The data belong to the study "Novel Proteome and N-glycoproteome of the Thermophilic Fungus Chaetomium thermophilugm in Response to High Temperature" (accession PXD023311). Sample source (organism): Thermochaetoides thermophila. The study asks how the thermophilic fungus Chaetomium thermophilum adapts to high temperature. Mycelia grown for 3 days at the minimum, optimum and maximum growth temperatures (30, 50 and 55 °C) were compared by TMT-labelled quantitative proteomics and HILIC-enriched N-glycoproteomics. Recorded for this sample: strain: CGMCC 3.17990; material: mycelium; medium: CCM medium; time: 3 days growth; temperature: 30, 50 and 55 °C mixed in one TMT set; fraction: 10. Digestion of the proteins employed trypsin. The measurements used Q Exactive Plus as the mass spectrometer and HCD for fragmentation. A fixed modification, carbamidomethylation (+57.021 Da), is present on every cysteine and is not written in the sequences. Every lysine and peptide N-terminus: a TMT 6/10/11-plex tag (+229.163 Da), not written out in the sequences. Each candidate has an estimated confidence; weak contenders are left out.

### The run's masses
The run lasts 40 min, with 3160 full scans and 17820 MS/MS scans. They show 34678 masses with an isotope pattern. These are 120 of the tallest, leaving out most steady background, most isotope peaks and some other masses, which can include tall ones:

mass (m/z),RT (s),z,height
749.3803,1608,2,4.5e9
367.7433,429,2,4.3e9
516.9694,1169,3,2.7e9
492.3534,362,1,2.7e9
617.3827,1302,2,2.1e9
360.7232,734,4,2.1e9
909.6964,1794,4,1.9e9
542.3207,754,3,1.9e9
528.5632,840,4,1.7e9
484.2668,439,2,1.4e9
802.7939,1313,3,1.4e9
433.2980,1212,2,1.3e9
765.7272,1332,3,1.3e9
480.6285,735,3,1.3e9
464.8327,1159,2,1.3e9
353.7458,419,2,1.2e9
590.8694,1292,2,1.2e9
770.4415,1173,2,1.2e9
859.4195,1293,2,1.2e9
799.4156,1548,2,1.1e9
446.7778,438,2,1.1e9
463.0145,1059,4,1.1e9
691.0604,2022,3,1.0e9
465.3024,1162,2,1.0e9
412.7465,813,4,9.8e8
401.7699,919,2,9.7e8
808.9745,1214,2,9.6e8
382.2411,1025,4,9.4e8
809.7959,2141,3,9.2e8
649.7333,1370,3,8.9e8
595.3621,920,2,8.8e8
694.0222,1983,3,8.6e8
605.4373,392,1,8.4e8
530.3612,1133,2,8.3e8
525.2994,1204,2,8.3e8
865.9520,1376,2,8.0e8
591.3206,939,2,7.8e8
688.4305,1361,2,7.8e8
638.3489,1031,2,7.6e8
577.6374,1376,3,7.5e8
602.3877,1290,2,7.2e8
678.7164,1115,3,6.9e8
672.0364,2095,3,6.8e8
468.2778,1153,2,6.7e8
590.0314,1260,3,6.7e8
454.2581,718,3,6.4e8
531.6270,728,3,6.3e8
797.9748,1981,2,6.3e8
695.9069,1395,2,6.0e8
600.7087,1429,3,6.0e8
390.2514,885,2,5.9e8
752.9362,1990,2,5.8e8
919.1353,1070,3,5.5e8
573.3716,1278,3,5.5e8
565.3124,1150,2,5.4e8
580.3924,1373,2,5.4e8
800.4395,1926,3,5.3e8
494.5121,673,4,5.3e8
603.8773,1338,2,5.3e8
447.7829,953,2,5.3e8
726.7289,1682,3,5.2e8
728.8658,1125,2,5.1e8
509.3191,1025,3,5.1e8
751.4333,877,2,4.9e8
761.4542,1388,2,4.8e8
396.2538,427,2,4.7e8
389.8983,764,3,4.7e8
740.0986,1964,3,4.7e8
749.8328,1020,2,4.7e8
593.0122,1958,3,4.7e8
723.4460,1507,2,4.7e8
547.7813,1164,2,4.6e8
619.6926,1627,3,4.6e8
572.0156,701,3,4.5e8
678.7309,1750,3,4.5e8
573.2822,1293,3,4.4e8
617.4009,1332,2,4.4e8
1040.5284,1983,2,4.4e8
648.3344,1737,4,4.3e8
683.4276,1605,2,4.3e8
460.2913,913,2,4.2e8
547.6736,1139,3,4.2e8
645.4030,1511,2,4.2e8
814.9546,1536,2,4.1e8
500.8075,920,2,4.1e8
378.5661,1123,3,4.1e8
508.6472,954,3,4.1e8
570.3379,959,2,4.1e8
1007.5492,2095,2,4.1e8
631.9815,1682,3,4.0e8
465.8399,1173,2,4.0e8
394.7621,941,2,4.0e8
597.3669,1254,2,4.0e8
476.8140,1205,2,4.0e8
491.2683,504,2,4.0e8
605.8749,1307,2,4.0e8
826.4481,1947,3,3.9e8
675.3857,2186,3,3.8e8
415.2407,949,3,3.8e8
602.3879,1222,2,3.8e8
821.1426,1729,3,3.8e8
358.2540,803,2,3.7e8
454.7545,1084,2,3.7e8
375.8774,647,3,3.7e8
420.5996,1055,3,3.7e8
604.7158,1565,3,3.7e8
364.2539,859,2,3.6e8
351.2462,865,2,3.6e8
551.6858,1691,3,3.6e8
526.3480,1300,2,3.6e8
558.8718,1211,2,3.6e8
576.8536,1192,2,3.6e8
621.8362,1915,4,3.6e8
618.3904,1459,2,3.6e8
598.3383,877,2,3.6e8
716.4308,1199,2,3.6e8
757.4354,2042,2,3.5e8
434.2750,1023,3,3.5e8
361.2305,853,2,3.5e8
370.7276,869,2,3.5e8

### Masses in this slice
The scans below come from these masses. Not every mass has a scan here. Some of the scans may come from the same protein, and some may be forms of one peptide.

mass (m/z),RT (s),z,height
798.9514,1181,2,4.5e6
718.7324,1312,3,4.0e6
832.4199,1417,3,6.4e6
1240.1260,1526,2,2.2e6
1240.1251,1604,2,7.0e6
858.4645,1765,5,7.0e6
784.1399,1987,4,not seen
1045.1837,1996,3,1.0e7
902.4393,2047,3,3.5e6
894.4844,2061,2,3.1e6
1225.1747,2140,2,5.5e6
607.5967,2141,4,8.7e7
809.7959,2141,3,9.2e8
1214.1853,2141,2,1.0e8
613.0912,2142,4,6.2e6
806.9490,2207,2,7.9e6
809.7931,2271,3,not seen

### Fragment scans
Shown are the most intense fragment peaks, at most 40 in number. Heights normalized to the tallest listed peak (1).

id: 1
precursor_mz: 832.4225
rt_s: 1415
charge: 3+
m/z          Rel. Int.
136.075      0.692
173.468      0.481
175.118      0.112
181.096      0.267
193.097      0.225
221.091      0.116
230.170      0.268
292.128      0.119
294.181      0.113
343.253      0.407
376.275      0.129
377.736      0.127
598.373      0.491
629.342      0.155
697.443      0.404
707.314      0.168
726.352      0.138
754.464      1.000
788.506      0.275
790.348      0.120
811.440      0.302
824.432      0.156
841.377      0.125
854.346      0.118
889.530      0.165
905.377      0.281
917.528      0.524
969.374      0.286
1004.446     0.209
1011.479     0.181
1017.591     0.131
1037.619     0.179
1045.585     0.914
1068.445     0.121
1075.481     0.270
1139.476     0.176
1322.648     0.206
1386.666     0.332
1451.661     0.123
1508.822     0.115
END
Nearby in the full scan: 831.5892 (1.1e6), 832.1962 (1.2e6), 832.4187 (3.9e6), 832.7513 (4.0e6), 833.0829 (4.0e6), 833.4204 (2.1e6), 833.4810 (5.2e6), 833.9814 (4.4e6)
What each peak is:
b6: 754.464
b8: 1045.585
Y immonium: 136.075
b7: 917.528
b4: 598.373
b1: 343.253
b5: 697.443
y13-CH4SO: 1386.666
y8: 969.374
y8-CH4SO: 905.377
y10-CH4SO: 1075.481
cleaved tag: 230.170
internal-GY-CO: 193.097
y9-CH4SO: 1004.446
y10: 1139.476
y6: 707.314
a7: 889.530
a8: 1017.591
y9: 1068.445
y7-CH4SO: 790.348
internal-YQ: 292.128
y7: 854.346
internal-GY: 221.091
y1: 175.118
Peptide: IPSAVGYQPTLAVDM(+15.99)GAM(+15.99)QER (0.99)
Protein: ATP synthase subunit beta (CTHT_0006240, G0RYC9, Chaetomium thermophilum)

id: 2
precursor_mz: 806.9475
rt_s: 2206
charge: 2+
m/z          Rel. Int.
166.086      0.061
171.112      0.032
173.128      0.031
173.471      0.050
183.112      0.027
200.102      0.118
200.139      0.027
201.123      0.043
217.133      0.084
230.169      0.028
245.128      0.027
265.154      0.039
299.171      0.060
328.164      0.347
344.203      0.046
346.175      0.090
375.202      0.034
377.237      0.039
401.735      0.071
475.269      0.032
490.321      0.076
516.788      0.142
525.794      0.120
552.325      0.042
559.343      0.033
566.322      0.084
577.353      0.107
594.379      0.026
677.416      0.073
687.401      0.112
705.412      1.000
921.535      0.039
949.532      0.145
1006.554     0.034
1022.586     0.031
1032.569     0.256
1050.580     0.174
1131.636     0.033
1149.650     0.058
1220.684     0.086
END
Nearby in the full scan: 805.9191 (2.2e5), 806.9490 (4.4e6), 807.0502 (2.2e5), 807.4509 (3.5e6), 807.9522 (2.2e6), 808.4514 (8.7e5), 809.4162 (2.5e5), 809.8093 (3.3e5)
What each peak is:
b4: 705.412
internal-PFT-H2O: 328.164
b7-H2O: 1032.569
b7: 1050.580
b6: 949.532
internal-AQ: 200.102
b4-H2O: 687.401
b3: 577.353
internal-PFT: 346.175
b9: 1220.684
internal-PF-CO: 217.133
b2: 490.321
a4: 677.416
y1: 166.086
internal-VAQ: 299.171
b8: 1149.650
internal-LS: 201.123
b1: 377.237
y2: 265.154
a6: 921.535
y3-H2O: 375.202
b8-H2O: 1131.636
b3-H2O: 559.343
internal-VA: 171.112
a7: 1022.586
internal-LS-CO: 173.128
cleaved tag: 230.169
internal-PF: 245.128
internal-LS-H2O: 183.112
Peptide: FLSQPFTVAQVF (0.99)
Protein: ATP synthase subunit beta (CTHT_0006240, G0RYC9, Chaetomium thermophilum)

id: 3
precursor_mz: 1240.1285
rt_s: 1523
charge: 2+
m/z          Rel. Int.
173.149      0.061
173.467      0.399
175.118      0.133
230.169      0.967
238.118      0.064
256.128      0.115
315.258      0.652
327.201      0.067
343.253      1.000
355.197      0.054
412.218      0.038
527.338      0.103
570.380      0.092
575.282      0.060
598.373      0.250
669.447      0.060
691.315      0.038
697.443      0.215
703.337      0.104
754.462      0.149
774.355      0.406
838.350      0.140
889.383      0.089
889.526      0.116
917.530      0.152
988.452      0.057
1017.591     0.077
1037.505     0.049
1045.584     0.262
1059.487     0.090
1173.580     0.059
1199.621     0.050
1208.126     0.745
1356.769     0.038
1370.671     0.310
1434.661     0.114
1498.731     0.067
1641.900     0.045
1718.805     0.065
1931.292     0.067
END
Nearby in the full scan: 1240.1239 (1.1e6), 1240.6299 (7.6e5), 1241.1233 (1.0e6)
Relative to scan 1, the neutral mass is about 16.00 Da lighter. Shared peaks include scan 1's b1, b4, b5, b6, b7, b8 and y1. Shifted by that mass: scan 1's y6 to 691.315, y7 to 838.350.
What each peak is:
b1: 343.253
cleaved tag: 230.169
parent-CH4SO++: 1208.126
a1: 315.258
y7-CH4SO: 774.355
y13-CH4SO: 1370.671
b8: 1045.584
b4: 598.373
b5: 697.443
b7: 917.530
b6: 754.462
y7: 838.350
y1: 175.118
a7: 889.526
internal-PSA: 256.128
y13: 1434.661
b3: 527.338
a4: 570.380
y10-CH4SO: 1059.487
y8-CH4SO: 889.383
a8: 1017.591
y14-CH4SO: 1498.731
y16-CH4SO: 1718.805
internal-PSA-H2O: 238.118
a5: 669.447
internal-PSAVGY: 575.282
y9-CH4SO: 988.452
internal-PSAV: 355.197
b14: 1641.900
b11: 1356.769
internal-PSAVG: 412.218
y6: 691.315
Peptide: IPSAVGYQPTLAVDM(+15.99)GAMQER (0.65); else IPSAVGYQPTLAVDMGAM(+15.99)QER (0.30)
Localization is not certain.
Protein: ATP synthase subunit beta (CTHT_0006240, G0RYC9, Chaetomium thermophilum)

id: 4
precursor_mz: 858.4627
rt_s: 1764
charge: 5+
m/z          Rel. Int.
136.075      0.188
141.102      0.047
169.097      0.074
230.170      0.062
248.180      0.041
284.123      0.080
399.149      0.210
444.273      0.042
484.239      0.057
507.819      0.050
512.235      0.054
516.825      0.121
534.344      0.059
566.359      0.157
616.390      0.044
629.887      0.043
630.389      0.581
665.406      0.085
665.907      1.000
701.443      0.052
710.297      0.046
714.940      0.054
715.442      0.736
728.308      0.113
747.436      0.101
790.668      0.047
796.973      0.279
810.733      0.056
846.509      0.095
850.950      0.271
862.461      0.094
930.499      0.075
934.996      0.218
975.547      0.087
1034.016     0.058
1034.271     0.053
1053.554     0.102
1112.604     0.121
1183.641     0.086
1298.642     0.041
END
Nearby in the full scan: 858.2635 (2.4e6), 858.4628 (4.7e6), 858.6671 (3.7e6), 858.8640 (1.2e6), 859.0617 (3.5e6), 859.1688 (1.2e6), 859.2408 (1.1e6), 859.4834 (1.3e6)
What each peak is:
b9++: 665.907
b10++: 715.442
b8++: 630.389
b11++: 796.973
y16++: 850.950
y18++: 934.996
internal-PADD: 399.149
Y immonium: 136.075
b7++: 566.359
b6++: 516.825
y10: 1112.604
y7: 747.436
b12++: 846.509
y8: 862.461
y9: 975.547
y11: 1183.641
internal-PAD: 284.123
internal-PA: 169.097
cleaved tag: 230.170
internal-PADDL: 512.235
b6-H2O++: 507.819
internal-PA-CO: 141.102
y25++: 1298.642
Peptide: KGSITSVQAVYVPADDLTDPAPATTFAHLDATTVLSR with an M+1 precursor (0.90)
Protein: ATP synthase subunit beta (CTHT_0006240, G0RYC9, Chaetomium thermophilum)

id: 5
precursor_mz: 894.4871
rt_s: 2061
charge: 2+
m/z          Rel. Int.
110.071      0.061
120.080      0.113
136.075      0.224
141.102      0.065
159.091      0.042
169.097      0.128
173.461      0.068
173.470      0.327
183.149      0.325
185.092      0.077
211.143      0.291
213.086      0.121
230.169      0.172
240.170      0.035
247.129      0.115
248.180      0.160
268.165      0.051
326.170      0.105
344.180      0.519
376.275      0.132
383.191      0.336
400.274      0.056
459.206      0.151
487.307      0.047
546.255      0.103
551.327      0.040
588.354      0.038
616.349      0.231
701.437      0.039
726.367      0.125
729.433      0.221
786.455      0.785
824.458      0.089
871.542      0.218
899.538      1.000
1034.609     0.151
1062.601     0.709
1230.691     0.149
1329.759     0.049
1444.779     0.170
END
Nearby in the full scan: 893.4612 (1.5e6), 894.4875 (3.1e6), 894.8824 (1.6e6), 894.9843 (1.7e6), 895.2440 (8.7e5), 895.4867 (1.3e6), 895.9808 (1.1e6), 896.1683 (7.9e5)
What each peak is:
b7: 899.538
b6: 786.455
b8: 1062.601
y3: 344.180
internal-PAVD: 383.191
internal-PL-CO: 183.149
internal-PL: 211.143
b4: 616.349
Y immonium: 136.075
b5: 729.433
a7: 871.542
cleaved tag: 230.169
b12: 1444.779
y4: 459.206
a8: 1034.609
b10: 1230.691
internal-PA: 169.097
y7: 726.367
internal-DP: 213.086
y2: 247.129
y3-H2O: 326.170
internal-DP-CO: 185.092
internal-PA-CO: 141.102
b2: 400.274
internal-PAV: 268.165
b11: 1329.759
b3: 487.307
a5: 701.437
a4: 588.354
Peptide: GISELGIYPAVDPLD (0.99)
Protein: ATP synthase subunit beta (CTHT_0006240, G0RYC9, Chaetomium thermophilum)

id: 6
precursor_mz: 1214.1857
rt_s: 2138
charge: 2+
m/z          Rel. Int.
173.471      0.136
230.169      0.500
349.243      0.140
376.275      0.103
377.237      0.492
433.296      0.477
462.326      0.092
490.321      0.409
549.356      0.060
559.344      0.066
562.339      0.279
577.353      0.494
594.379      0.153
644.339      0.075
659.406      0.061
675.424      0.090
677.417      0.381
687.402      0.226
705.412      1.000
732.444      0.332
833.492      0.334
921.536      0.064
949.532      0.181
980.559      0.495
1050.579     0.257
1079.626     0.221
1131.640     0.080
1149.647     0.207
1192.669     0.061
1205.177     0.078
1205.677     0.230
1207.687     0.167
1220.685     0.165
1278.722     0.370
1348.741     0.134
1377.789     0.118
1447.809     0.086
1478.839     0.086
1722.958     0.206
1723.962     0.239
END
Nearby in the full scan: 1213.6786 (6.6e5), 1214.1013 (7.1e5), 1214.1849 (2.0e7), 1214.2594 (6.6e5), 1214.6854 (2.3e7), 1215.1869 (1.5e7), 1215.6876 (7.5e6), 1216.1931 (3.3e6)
Relative to scan 2, this peptide measures about 814.48 Da heavier. Recurring here: that scan's b1, b2, b3, b4, b6, b7, b8 and b9. Shifted by that mass: scan 2's y1 to 980.559 (y7 here), y2 to 1079.626 (y8 here).
What each peak is:
b4: 705.412
cleaved tag: 230.169
y7: 980.559
b3: 577.353
b1: 377.237
y2: 433.296
b2: 490.321
a4: 677.417
y10: 1278.722
y6: 833.492
y5: 732.444
y3: 562.339
b7: 1050.579
y14 iso1: 1723.962
parent-NH3++: 1205.677
b4-H2O: 687.402
y8: 1079.626
b8: 1149.647
y14: 1722.958
b6: 949.532
y9: 1207.687
b9: 1220.685
a1: 349.243
b10: 1348.741
y11: 1377.789
y1: 376.275
a2: 462.326
y4: 675.424
b11: 1447.809
y12: 1478.839
b8-H2O: 1131.640
parent-H2O++: 1205.177
internal-PFTVAQ: 644.339
b3-H2O: 559.344
a6: 921.536
a3: 549.356
Peptide: FLSQPFTVAQVFTGIEGK (0.99)
Protein: ATP synthase subunit beta (CTHT_0006240, G0RYC9, Chaetomium thermophilum)

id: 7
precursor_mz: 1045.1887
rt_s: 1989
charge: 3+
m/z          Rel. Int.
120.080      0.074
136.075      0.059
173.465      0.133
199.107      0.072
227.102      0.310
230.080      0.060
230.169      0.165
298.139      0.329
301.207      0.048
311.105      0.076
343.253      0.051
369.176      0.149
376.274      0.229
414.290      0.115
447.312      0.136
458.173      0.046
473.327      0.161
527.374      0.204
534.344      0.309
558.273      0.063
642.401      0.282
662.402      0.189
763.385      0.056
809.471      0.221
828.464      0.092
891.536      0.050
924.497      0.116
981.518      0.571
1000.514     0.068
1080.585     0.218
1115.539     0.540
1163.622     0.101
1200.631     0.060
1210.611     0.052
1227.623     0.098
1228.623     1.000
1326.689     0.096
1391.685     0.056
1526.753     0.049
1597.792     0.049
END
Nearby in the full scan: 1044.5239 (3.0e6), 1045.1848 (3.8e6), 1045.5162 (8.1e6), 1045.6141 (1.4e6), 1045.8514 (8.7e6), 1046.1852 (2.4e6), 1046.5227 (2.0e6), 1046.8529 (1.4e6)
What each peak is:
b10: 1228.623
y7: 981.518
b9: 1115.539
internal-PEA: 298.139
internal-PE: 227.102
y3: 534.344
b4: 642.401
y1: 376.274
y5: 809.471
y8: 1080.585
b3: 527.374
y4: 662.402
cleaved tag: 230.169
internal-PEAA: 369.176
y2: 447.312
y6: 924.497
b2: 414.290
y9-CH4SO: 1163.622
y9: 1227.623
y10-CH4SO: 1326.689
b6: 828.464
internal-YM(+15.99): 311.105
F immonium: 120.080
internal-PE-CO: 199.107
b8: 1000.514
a10: 1200.631
Y immonium: 136.075
b10-H2O: 1210.611
b1: 301.207
internal-FYM(+15.99): 458.173
Peptide: AILN(+0.98)GEGDDLPEAAFYM(+15.99)VGDFQSAK (0.99)
Protein: ATP synthase subunit beta (CTHT_0006240, G0RYC9, Chaetomium thermophilum)

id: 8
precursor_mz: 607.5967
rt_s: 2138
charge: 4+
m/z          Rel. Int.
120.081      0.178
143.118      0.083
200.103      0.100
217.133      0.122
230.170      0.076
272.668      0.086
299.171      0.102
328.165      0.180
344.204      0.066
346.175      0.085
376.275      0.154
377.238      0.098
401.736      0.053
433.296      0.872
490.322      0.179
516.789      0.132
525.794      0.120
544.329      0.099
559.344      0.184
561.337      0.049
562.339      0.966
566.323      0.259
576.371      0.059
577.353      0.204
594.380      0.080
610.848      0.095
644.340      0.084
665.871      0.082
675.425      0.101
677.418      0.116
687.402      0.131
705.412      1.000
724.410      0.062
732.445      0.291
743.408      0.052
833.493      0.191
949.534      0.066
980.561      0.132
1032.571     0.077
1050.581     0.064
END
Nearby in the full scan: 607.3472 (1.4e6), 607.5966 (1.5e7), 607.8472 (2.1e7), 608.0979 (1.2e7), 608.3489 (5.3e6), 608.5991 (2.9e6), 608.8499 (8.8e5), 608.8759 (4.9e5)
Same neutral mass as scan 6, in a different charge state and at about the same time. Recurring here: that scan's b7, y1, y2, y3, y4, y5, y6 and y7.
What each peak is:
b4: 705.412
y3: 562.339
y2: 433.296
y5: 732.445
b3: 577.353
y6: 833.493
b3-H2O: 559.344
internal-PFT-H2O: 328.165
b2: 490.322
F immonium: 120.081
y1: 376.275
y7: 980.561
b4-H2O: 687.402
a4: 677.418
internal-VAQ: 299.171
y4: 675.425
internal-AQ: 200.103
y3-H2O: 544.329
b1: 377.238
y3-H2O++: 272.668
internal-PFT: 346.175
internal-PFTVAQ: 644.340
b7-H2O: 1032.571
cleaved tag: 230.170
b6: 949.534
b7: 1050.581
Peptide: FLSQPFTVAQVFTGIEGK (0.99)
Protein: ATP synthase subunit beta (CTHT_0006240, G0RYC9, Chaetomium thermophilum)

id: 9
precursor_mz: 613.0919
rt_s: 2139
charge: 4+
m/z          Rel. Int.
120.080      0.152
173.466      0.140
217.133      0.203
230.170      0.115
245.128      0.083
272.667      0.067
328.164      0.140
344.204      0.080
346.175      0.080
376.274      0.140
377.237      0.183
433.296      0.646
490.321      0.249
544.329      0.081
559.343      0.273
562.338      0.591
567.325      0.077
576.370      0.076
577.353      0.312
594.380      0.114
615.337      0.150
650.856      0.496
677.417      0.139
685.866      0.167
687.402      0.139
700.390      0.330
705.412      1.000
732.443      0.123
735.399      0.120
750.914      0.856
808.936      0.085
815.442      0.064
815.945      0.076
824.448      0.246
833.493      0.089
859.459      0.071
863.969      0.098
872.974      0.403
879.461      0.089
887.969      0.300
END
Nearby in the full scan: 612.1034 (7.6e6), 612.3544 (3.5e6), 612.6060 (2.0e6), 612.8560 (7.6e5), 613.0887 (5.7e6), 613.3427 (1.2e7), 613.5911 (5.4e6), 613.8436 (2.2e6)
What each peak is: none made
Peptide: unassigned

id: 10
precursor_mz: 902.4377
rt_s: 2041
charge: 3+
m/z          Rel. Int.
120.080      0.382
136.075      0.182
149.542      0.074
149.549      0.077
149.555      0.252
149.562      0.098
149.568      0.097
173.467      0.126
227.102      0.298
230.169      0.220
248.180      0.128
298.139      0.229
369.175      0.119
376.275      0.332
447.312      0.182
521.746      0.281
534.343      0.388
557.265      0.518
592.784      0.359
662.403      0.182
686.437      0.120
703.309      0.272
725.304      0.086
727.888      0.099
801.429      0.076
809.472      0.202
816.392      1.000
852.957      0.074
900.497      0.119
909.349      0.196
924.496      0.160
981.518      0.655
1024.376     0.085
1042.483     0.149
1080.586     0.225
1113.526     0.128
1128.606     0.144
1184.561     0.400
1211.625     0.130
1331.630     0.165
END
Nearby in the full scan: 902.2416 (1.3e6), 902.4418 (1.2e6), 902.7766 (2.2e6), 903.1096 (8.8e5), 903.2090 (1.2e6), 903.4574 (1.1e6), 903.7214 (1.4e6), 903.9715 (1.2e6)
Against scan 7, the neutral mass is about 428.25 Da lighter. Recurring here: that scan's y1, y2, y3, y4, y5, y6, y7 and y8.
What each peak is:
b6: 816.392
y7: 981.518
b10: 1184.561
y3: 534.343
F immonium: 120.080
y1: 376.275
internal-PE: 227.102
b5: 703.309
internal-PEA: 298.139
y8: 1080.586
cleaved tag: 230.169
y5: 809.472
Y immonium: 136.075
y2: 447.312
y4: 662.403
b11: 1331.630
y6: 924.496
b8: 1042.483
y9: 1211.625
b9: 1113.526
internal-PEAA: 369.175
Peptide: GEGDDLPEAAFYMVGDFQSAK (0.99)
Protein: ATP synthase subunit beta (CTHT_0006240, G0RYC9, Chaetomium thermophilum)

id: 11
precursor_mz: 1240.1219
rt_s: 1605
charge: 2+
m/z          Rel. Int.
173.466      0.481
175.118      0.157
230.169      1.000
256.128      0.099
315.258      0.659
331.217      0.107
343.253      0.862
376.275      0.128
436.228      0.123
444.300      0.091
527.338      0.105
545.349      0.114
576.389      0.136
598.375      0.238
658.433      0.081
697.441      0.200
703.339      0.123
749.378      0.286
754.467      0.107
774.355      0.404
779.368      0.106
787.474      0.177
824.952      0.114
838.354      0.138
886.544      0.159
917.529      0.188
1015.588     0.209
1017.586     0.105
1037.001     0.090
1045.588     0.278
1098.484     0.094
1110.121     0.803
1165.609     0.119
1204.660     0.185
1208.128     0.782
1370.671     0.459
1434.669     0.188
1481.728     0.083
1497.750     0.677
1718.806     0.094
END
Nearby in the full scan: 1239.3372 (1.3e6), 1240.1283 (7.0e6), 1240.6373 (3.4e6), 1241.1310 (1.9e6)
Compared with scan 1, this peptide measures about 16.02 Da lighter. Shared peaks include scan 1's b1, b4, b5, b6, b7, b8 and y1.
What each peak is:
cleaved tag: 230.169
b1: 343.253
parent-CH4SO++: 1208.128
a1: 315.258
y13-CH4SO: 1370.671
y7-CH4SO: 774.355
b8: 1045.588
b4: 598.375
b5: 697.441
b7: 917.529
y13: 1434.669
y1: 175.118
y7: 838.354
b6: 754.467
a8: 1017.586
b3: 527.338
internal-PSA: 256.128
y16-CH4SO: 1718.806
Peptide: IPSAVGYQPTLAVDMGAM(+15.99)QER (0.50); else IPSAVGYQPTLAVDM(+15.99)GAMQER (0.40)
Localization is not certain.
Protein: ATP synthase subunit beta (CTHT_0006240, G0RYC9, Chaetomium thermophilum)

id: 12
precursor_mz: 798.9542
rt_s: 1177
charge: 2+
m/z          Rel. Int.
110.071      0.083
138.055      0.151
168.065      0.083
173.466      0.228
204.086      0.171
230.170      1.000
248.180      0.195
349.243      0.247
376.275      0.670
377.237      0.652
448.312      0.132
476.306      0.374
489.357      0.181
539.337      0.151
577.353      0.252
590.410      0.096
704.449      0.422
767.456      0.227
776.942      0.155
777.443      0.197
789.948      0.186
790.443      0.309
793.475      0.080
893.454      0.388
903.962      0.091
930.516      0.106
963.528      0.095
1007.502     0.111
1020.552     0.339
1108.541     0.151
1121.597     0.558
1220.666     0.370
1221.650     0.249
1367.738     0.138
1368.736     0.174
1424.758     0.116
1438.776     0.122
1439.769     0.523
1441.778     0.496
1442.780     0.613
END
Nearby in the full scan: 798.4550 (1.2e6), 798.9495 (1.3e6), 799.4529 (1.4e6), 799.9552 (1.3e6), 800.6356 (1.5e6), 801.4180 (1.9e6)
What each peak is:
cleaved tag: 230.170
y1: 376.275
b1: 377.237
y9: 1121.597
y4: 704.449
b7: 893.454
b2: 476.306
y10: 1220.666
y8: 1020.552
parent-NH3++: 790.443
b3: 577.353
a1: 349.243
parent-H2O++: 789.948
y2: 489.357
b9: 1108.541
a2: 448.312
b8: 1007.502
y3: 590.410
y7: 963.528
Peptide: FVTGGSDNTLK (0.99)
Protein: Protein transport protein SEC13 (SEC13, G0SA60, Chaetomium thermophilum)

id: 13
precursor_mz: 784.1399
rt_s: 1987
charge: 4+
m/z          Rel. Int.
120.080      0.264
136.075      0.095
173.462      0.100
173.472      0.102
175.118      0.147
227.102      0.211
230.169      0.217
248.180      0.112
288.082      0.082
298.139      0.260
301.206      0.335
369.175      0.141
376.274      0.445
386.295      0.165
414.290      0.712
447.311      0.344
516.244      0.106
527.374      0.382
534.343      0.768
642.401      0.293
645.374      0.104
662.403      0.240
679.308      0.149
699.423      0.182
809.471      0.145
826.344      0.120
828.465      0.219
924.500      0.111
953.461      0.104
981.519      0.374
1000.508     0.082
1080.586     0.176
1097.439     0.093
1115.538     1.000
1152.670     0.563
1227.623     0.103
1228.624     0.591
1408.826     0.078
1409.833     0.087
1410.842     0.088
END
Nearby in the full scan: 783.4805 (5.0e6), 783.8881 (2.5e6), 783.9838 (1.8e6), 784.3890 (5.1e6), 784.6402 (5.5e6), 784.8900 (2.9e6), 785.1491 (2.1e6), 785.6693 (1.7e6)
Same neutral mass as scan 7, in a different charge state and at about the same time. Shared peaks include scan 7's y2, y3, y4, y5, y6, y7, y8 and y9.
What each peak is:
b9: 1115.538
y3: 534.343
b2: 414.290
b10: 1228.624
y1: 376.274
b3: 527.374
y7: 981.519
y2: 447.311
b1: 301.206
b4: 642.401
F immonium: 120.080
internal-PEA: 298.139
y4: 662.403
b6: 828.465
cleaved tag: 230.169
internal-PE: 227.102
b5: 699.423
y8: 1080.586
a2: 386.295
internal-PEAAFY: 679.308
y5: 809.471
internal-PEAA: 369.175
y6: 924.500
internal-PEAAF: 516.244
y4-NH3: 645.374
y15++: 953.461
y9: 1227.623
Y immonium: 136.075
b8: 1000.508
internal-GDD: 288.082
Peptide: AILN(+0.98)GEGDDLPEAAFYM(+15.99)VGDFQSAK (0.99)
Protein: ATP synthase subunit beta (CTHT_0006240, G0RYC9, Chaetomium thermophilum)

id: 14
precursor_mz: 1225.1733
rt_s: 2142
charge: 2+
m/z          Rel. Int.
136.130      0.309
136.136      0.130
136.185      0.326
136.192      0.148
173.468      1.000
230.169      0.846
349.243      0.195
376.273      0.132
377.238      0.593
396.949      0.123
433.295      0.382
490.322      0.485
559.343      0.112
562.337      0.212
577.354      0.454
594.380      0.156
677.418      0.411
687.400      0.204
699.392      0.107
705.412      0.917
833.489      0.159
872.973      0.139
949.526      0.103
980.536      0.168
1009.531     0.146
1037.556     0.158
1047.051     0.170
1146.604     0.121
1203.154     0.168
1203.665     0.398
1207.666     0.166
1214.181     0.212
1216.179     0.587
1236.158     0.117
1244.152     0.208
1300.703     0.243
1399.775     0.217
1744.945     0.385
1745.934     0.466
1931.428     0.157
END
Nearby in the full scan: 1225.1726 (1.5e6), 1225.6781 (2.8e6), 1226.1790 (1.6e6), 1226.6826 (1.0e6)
What each peak is: none made
Peptide: no peptide assigned

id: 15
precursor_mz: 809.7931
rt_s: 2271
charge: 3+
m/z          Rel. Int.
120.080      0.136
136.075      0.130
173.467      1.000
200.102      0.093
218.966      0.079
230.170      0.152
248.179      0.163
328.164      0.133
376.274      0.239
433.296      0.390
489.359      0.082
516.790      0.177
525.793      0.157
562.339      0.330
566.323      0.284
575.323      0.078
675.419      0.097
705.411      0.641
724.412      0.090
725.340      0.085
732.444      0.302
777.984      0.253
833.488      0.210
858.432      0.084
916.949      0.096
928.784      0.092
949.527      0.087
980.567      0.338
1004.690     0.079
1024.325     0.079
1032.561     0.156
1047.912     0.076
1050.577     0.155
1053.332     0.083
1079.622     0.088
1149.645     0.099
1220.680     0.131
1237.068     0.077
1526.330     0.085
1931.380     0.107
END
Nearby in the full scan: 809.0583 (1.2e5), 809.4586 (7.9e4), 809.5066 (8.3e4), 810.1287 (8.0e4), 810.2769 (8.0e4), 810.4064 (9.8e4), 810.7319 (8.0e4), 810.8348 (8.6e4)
The same neutral mass as scan 8, at another charge, but 2 min later. Shared peaks include that scan's b7, y1, y2, y3, y4, y5, y6 and y7.
What each peak is:
b4: 705.411
y2: 433.296
y7: 980.567
y3: 562.339
y5: 732.444
y1: 376.274
y6: 833.488
b7-H2O: 1032.561
b7: 1050.577
cleaved tag: 230.170
F immonium: 120.080
b9: 1220.680
b8: 1149.645
y4: 675.419
internal-AQ: 200.102
y8: 1079.622
b6: 949.527
Peptide: FLSQPFTVAQVFTGIEGK (0.99)
Protein: ATP synthase subunit beta (CTHT_0006240, G0RYC9, Chaetomium thermophilum)

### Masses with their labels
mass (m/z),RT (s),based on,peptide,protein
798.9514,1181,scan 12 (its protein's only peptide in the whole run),FVTGGSDNTLK,SEC13 (rests on one peptide)
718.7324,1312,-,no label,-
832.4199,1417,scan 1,IPSAVGYQPTLAVDM(+15.99)GAM(+15.99)QER,ATP synthase subunit beta (G0RYC9)
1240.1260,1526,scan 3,IPSAVGYQPTLAVDM(+15.99)GAMQER (site uncertain),ATP synthase subunit beta (G0RYC9)
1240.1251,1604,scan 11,IPSAVGYQPTLAVDMGAM(+15.99)QER (site uncertain),ATP synthase subunit beta (G0RYC9)
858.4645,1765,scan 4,KGSITSVQAVYVPADDLTDPAPATTFAHLDATTVLSR with an M+1 precursor,ATP synthase subunit beta (G0RYC9)
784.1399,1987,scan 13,AILN(+0.98)GEGDDLPEAAFYM(+15.99)VGDFQSAK,ATP synthase subunit beta (G0RYC9)
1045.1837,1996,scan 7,AILN(+0.98)GEGDDLPEAAFYM(+15.99)VGDFQSAK,ATP synthase subunit beta (G0RYC9)
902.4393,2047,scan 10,GEGDDLPEAAFYMVGDFQSAK,ATP synthase subunit beta (G0RYC9)
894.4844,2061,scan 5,GISELGIYPAVDPLD,ATP synthase subunit beta (G0RYC9)
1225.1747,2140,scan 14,no label,-
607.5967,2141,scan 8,FLSQPFTVAQVFTGIEGK,ATP synthase subunit beta (G0RYC9)
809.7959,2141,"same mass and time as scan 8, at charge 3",FLSQPFTVAQVFTGIEGK,ATP synthase subunit beta (G0RYC9)
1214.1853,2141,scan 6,FLSQPFTVAQVFTGIEGK,ATP synthase subunit beta (G0RYC9)
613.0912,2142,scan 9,no label,-
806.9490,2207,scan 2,FLSQPFTVAQVF,ATP synthase subunit beta (G0RYC9)
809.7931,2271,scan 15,FLSQPFTVAQVFTGIEGK,ATP synthase subunit beta (G0RYC9)

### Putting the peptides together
- Scans 1, 2, 3, 4, 5, 6, 7, 8, 10, 11, 13 and 15: 7 peptides of ATP synthase subunit beta (CTHT_0006240, G0RYC9, Chaetomium thermophilum). These scans cover residues 317-337, 343-394, 455-472 and 485-509 of its 524 residues.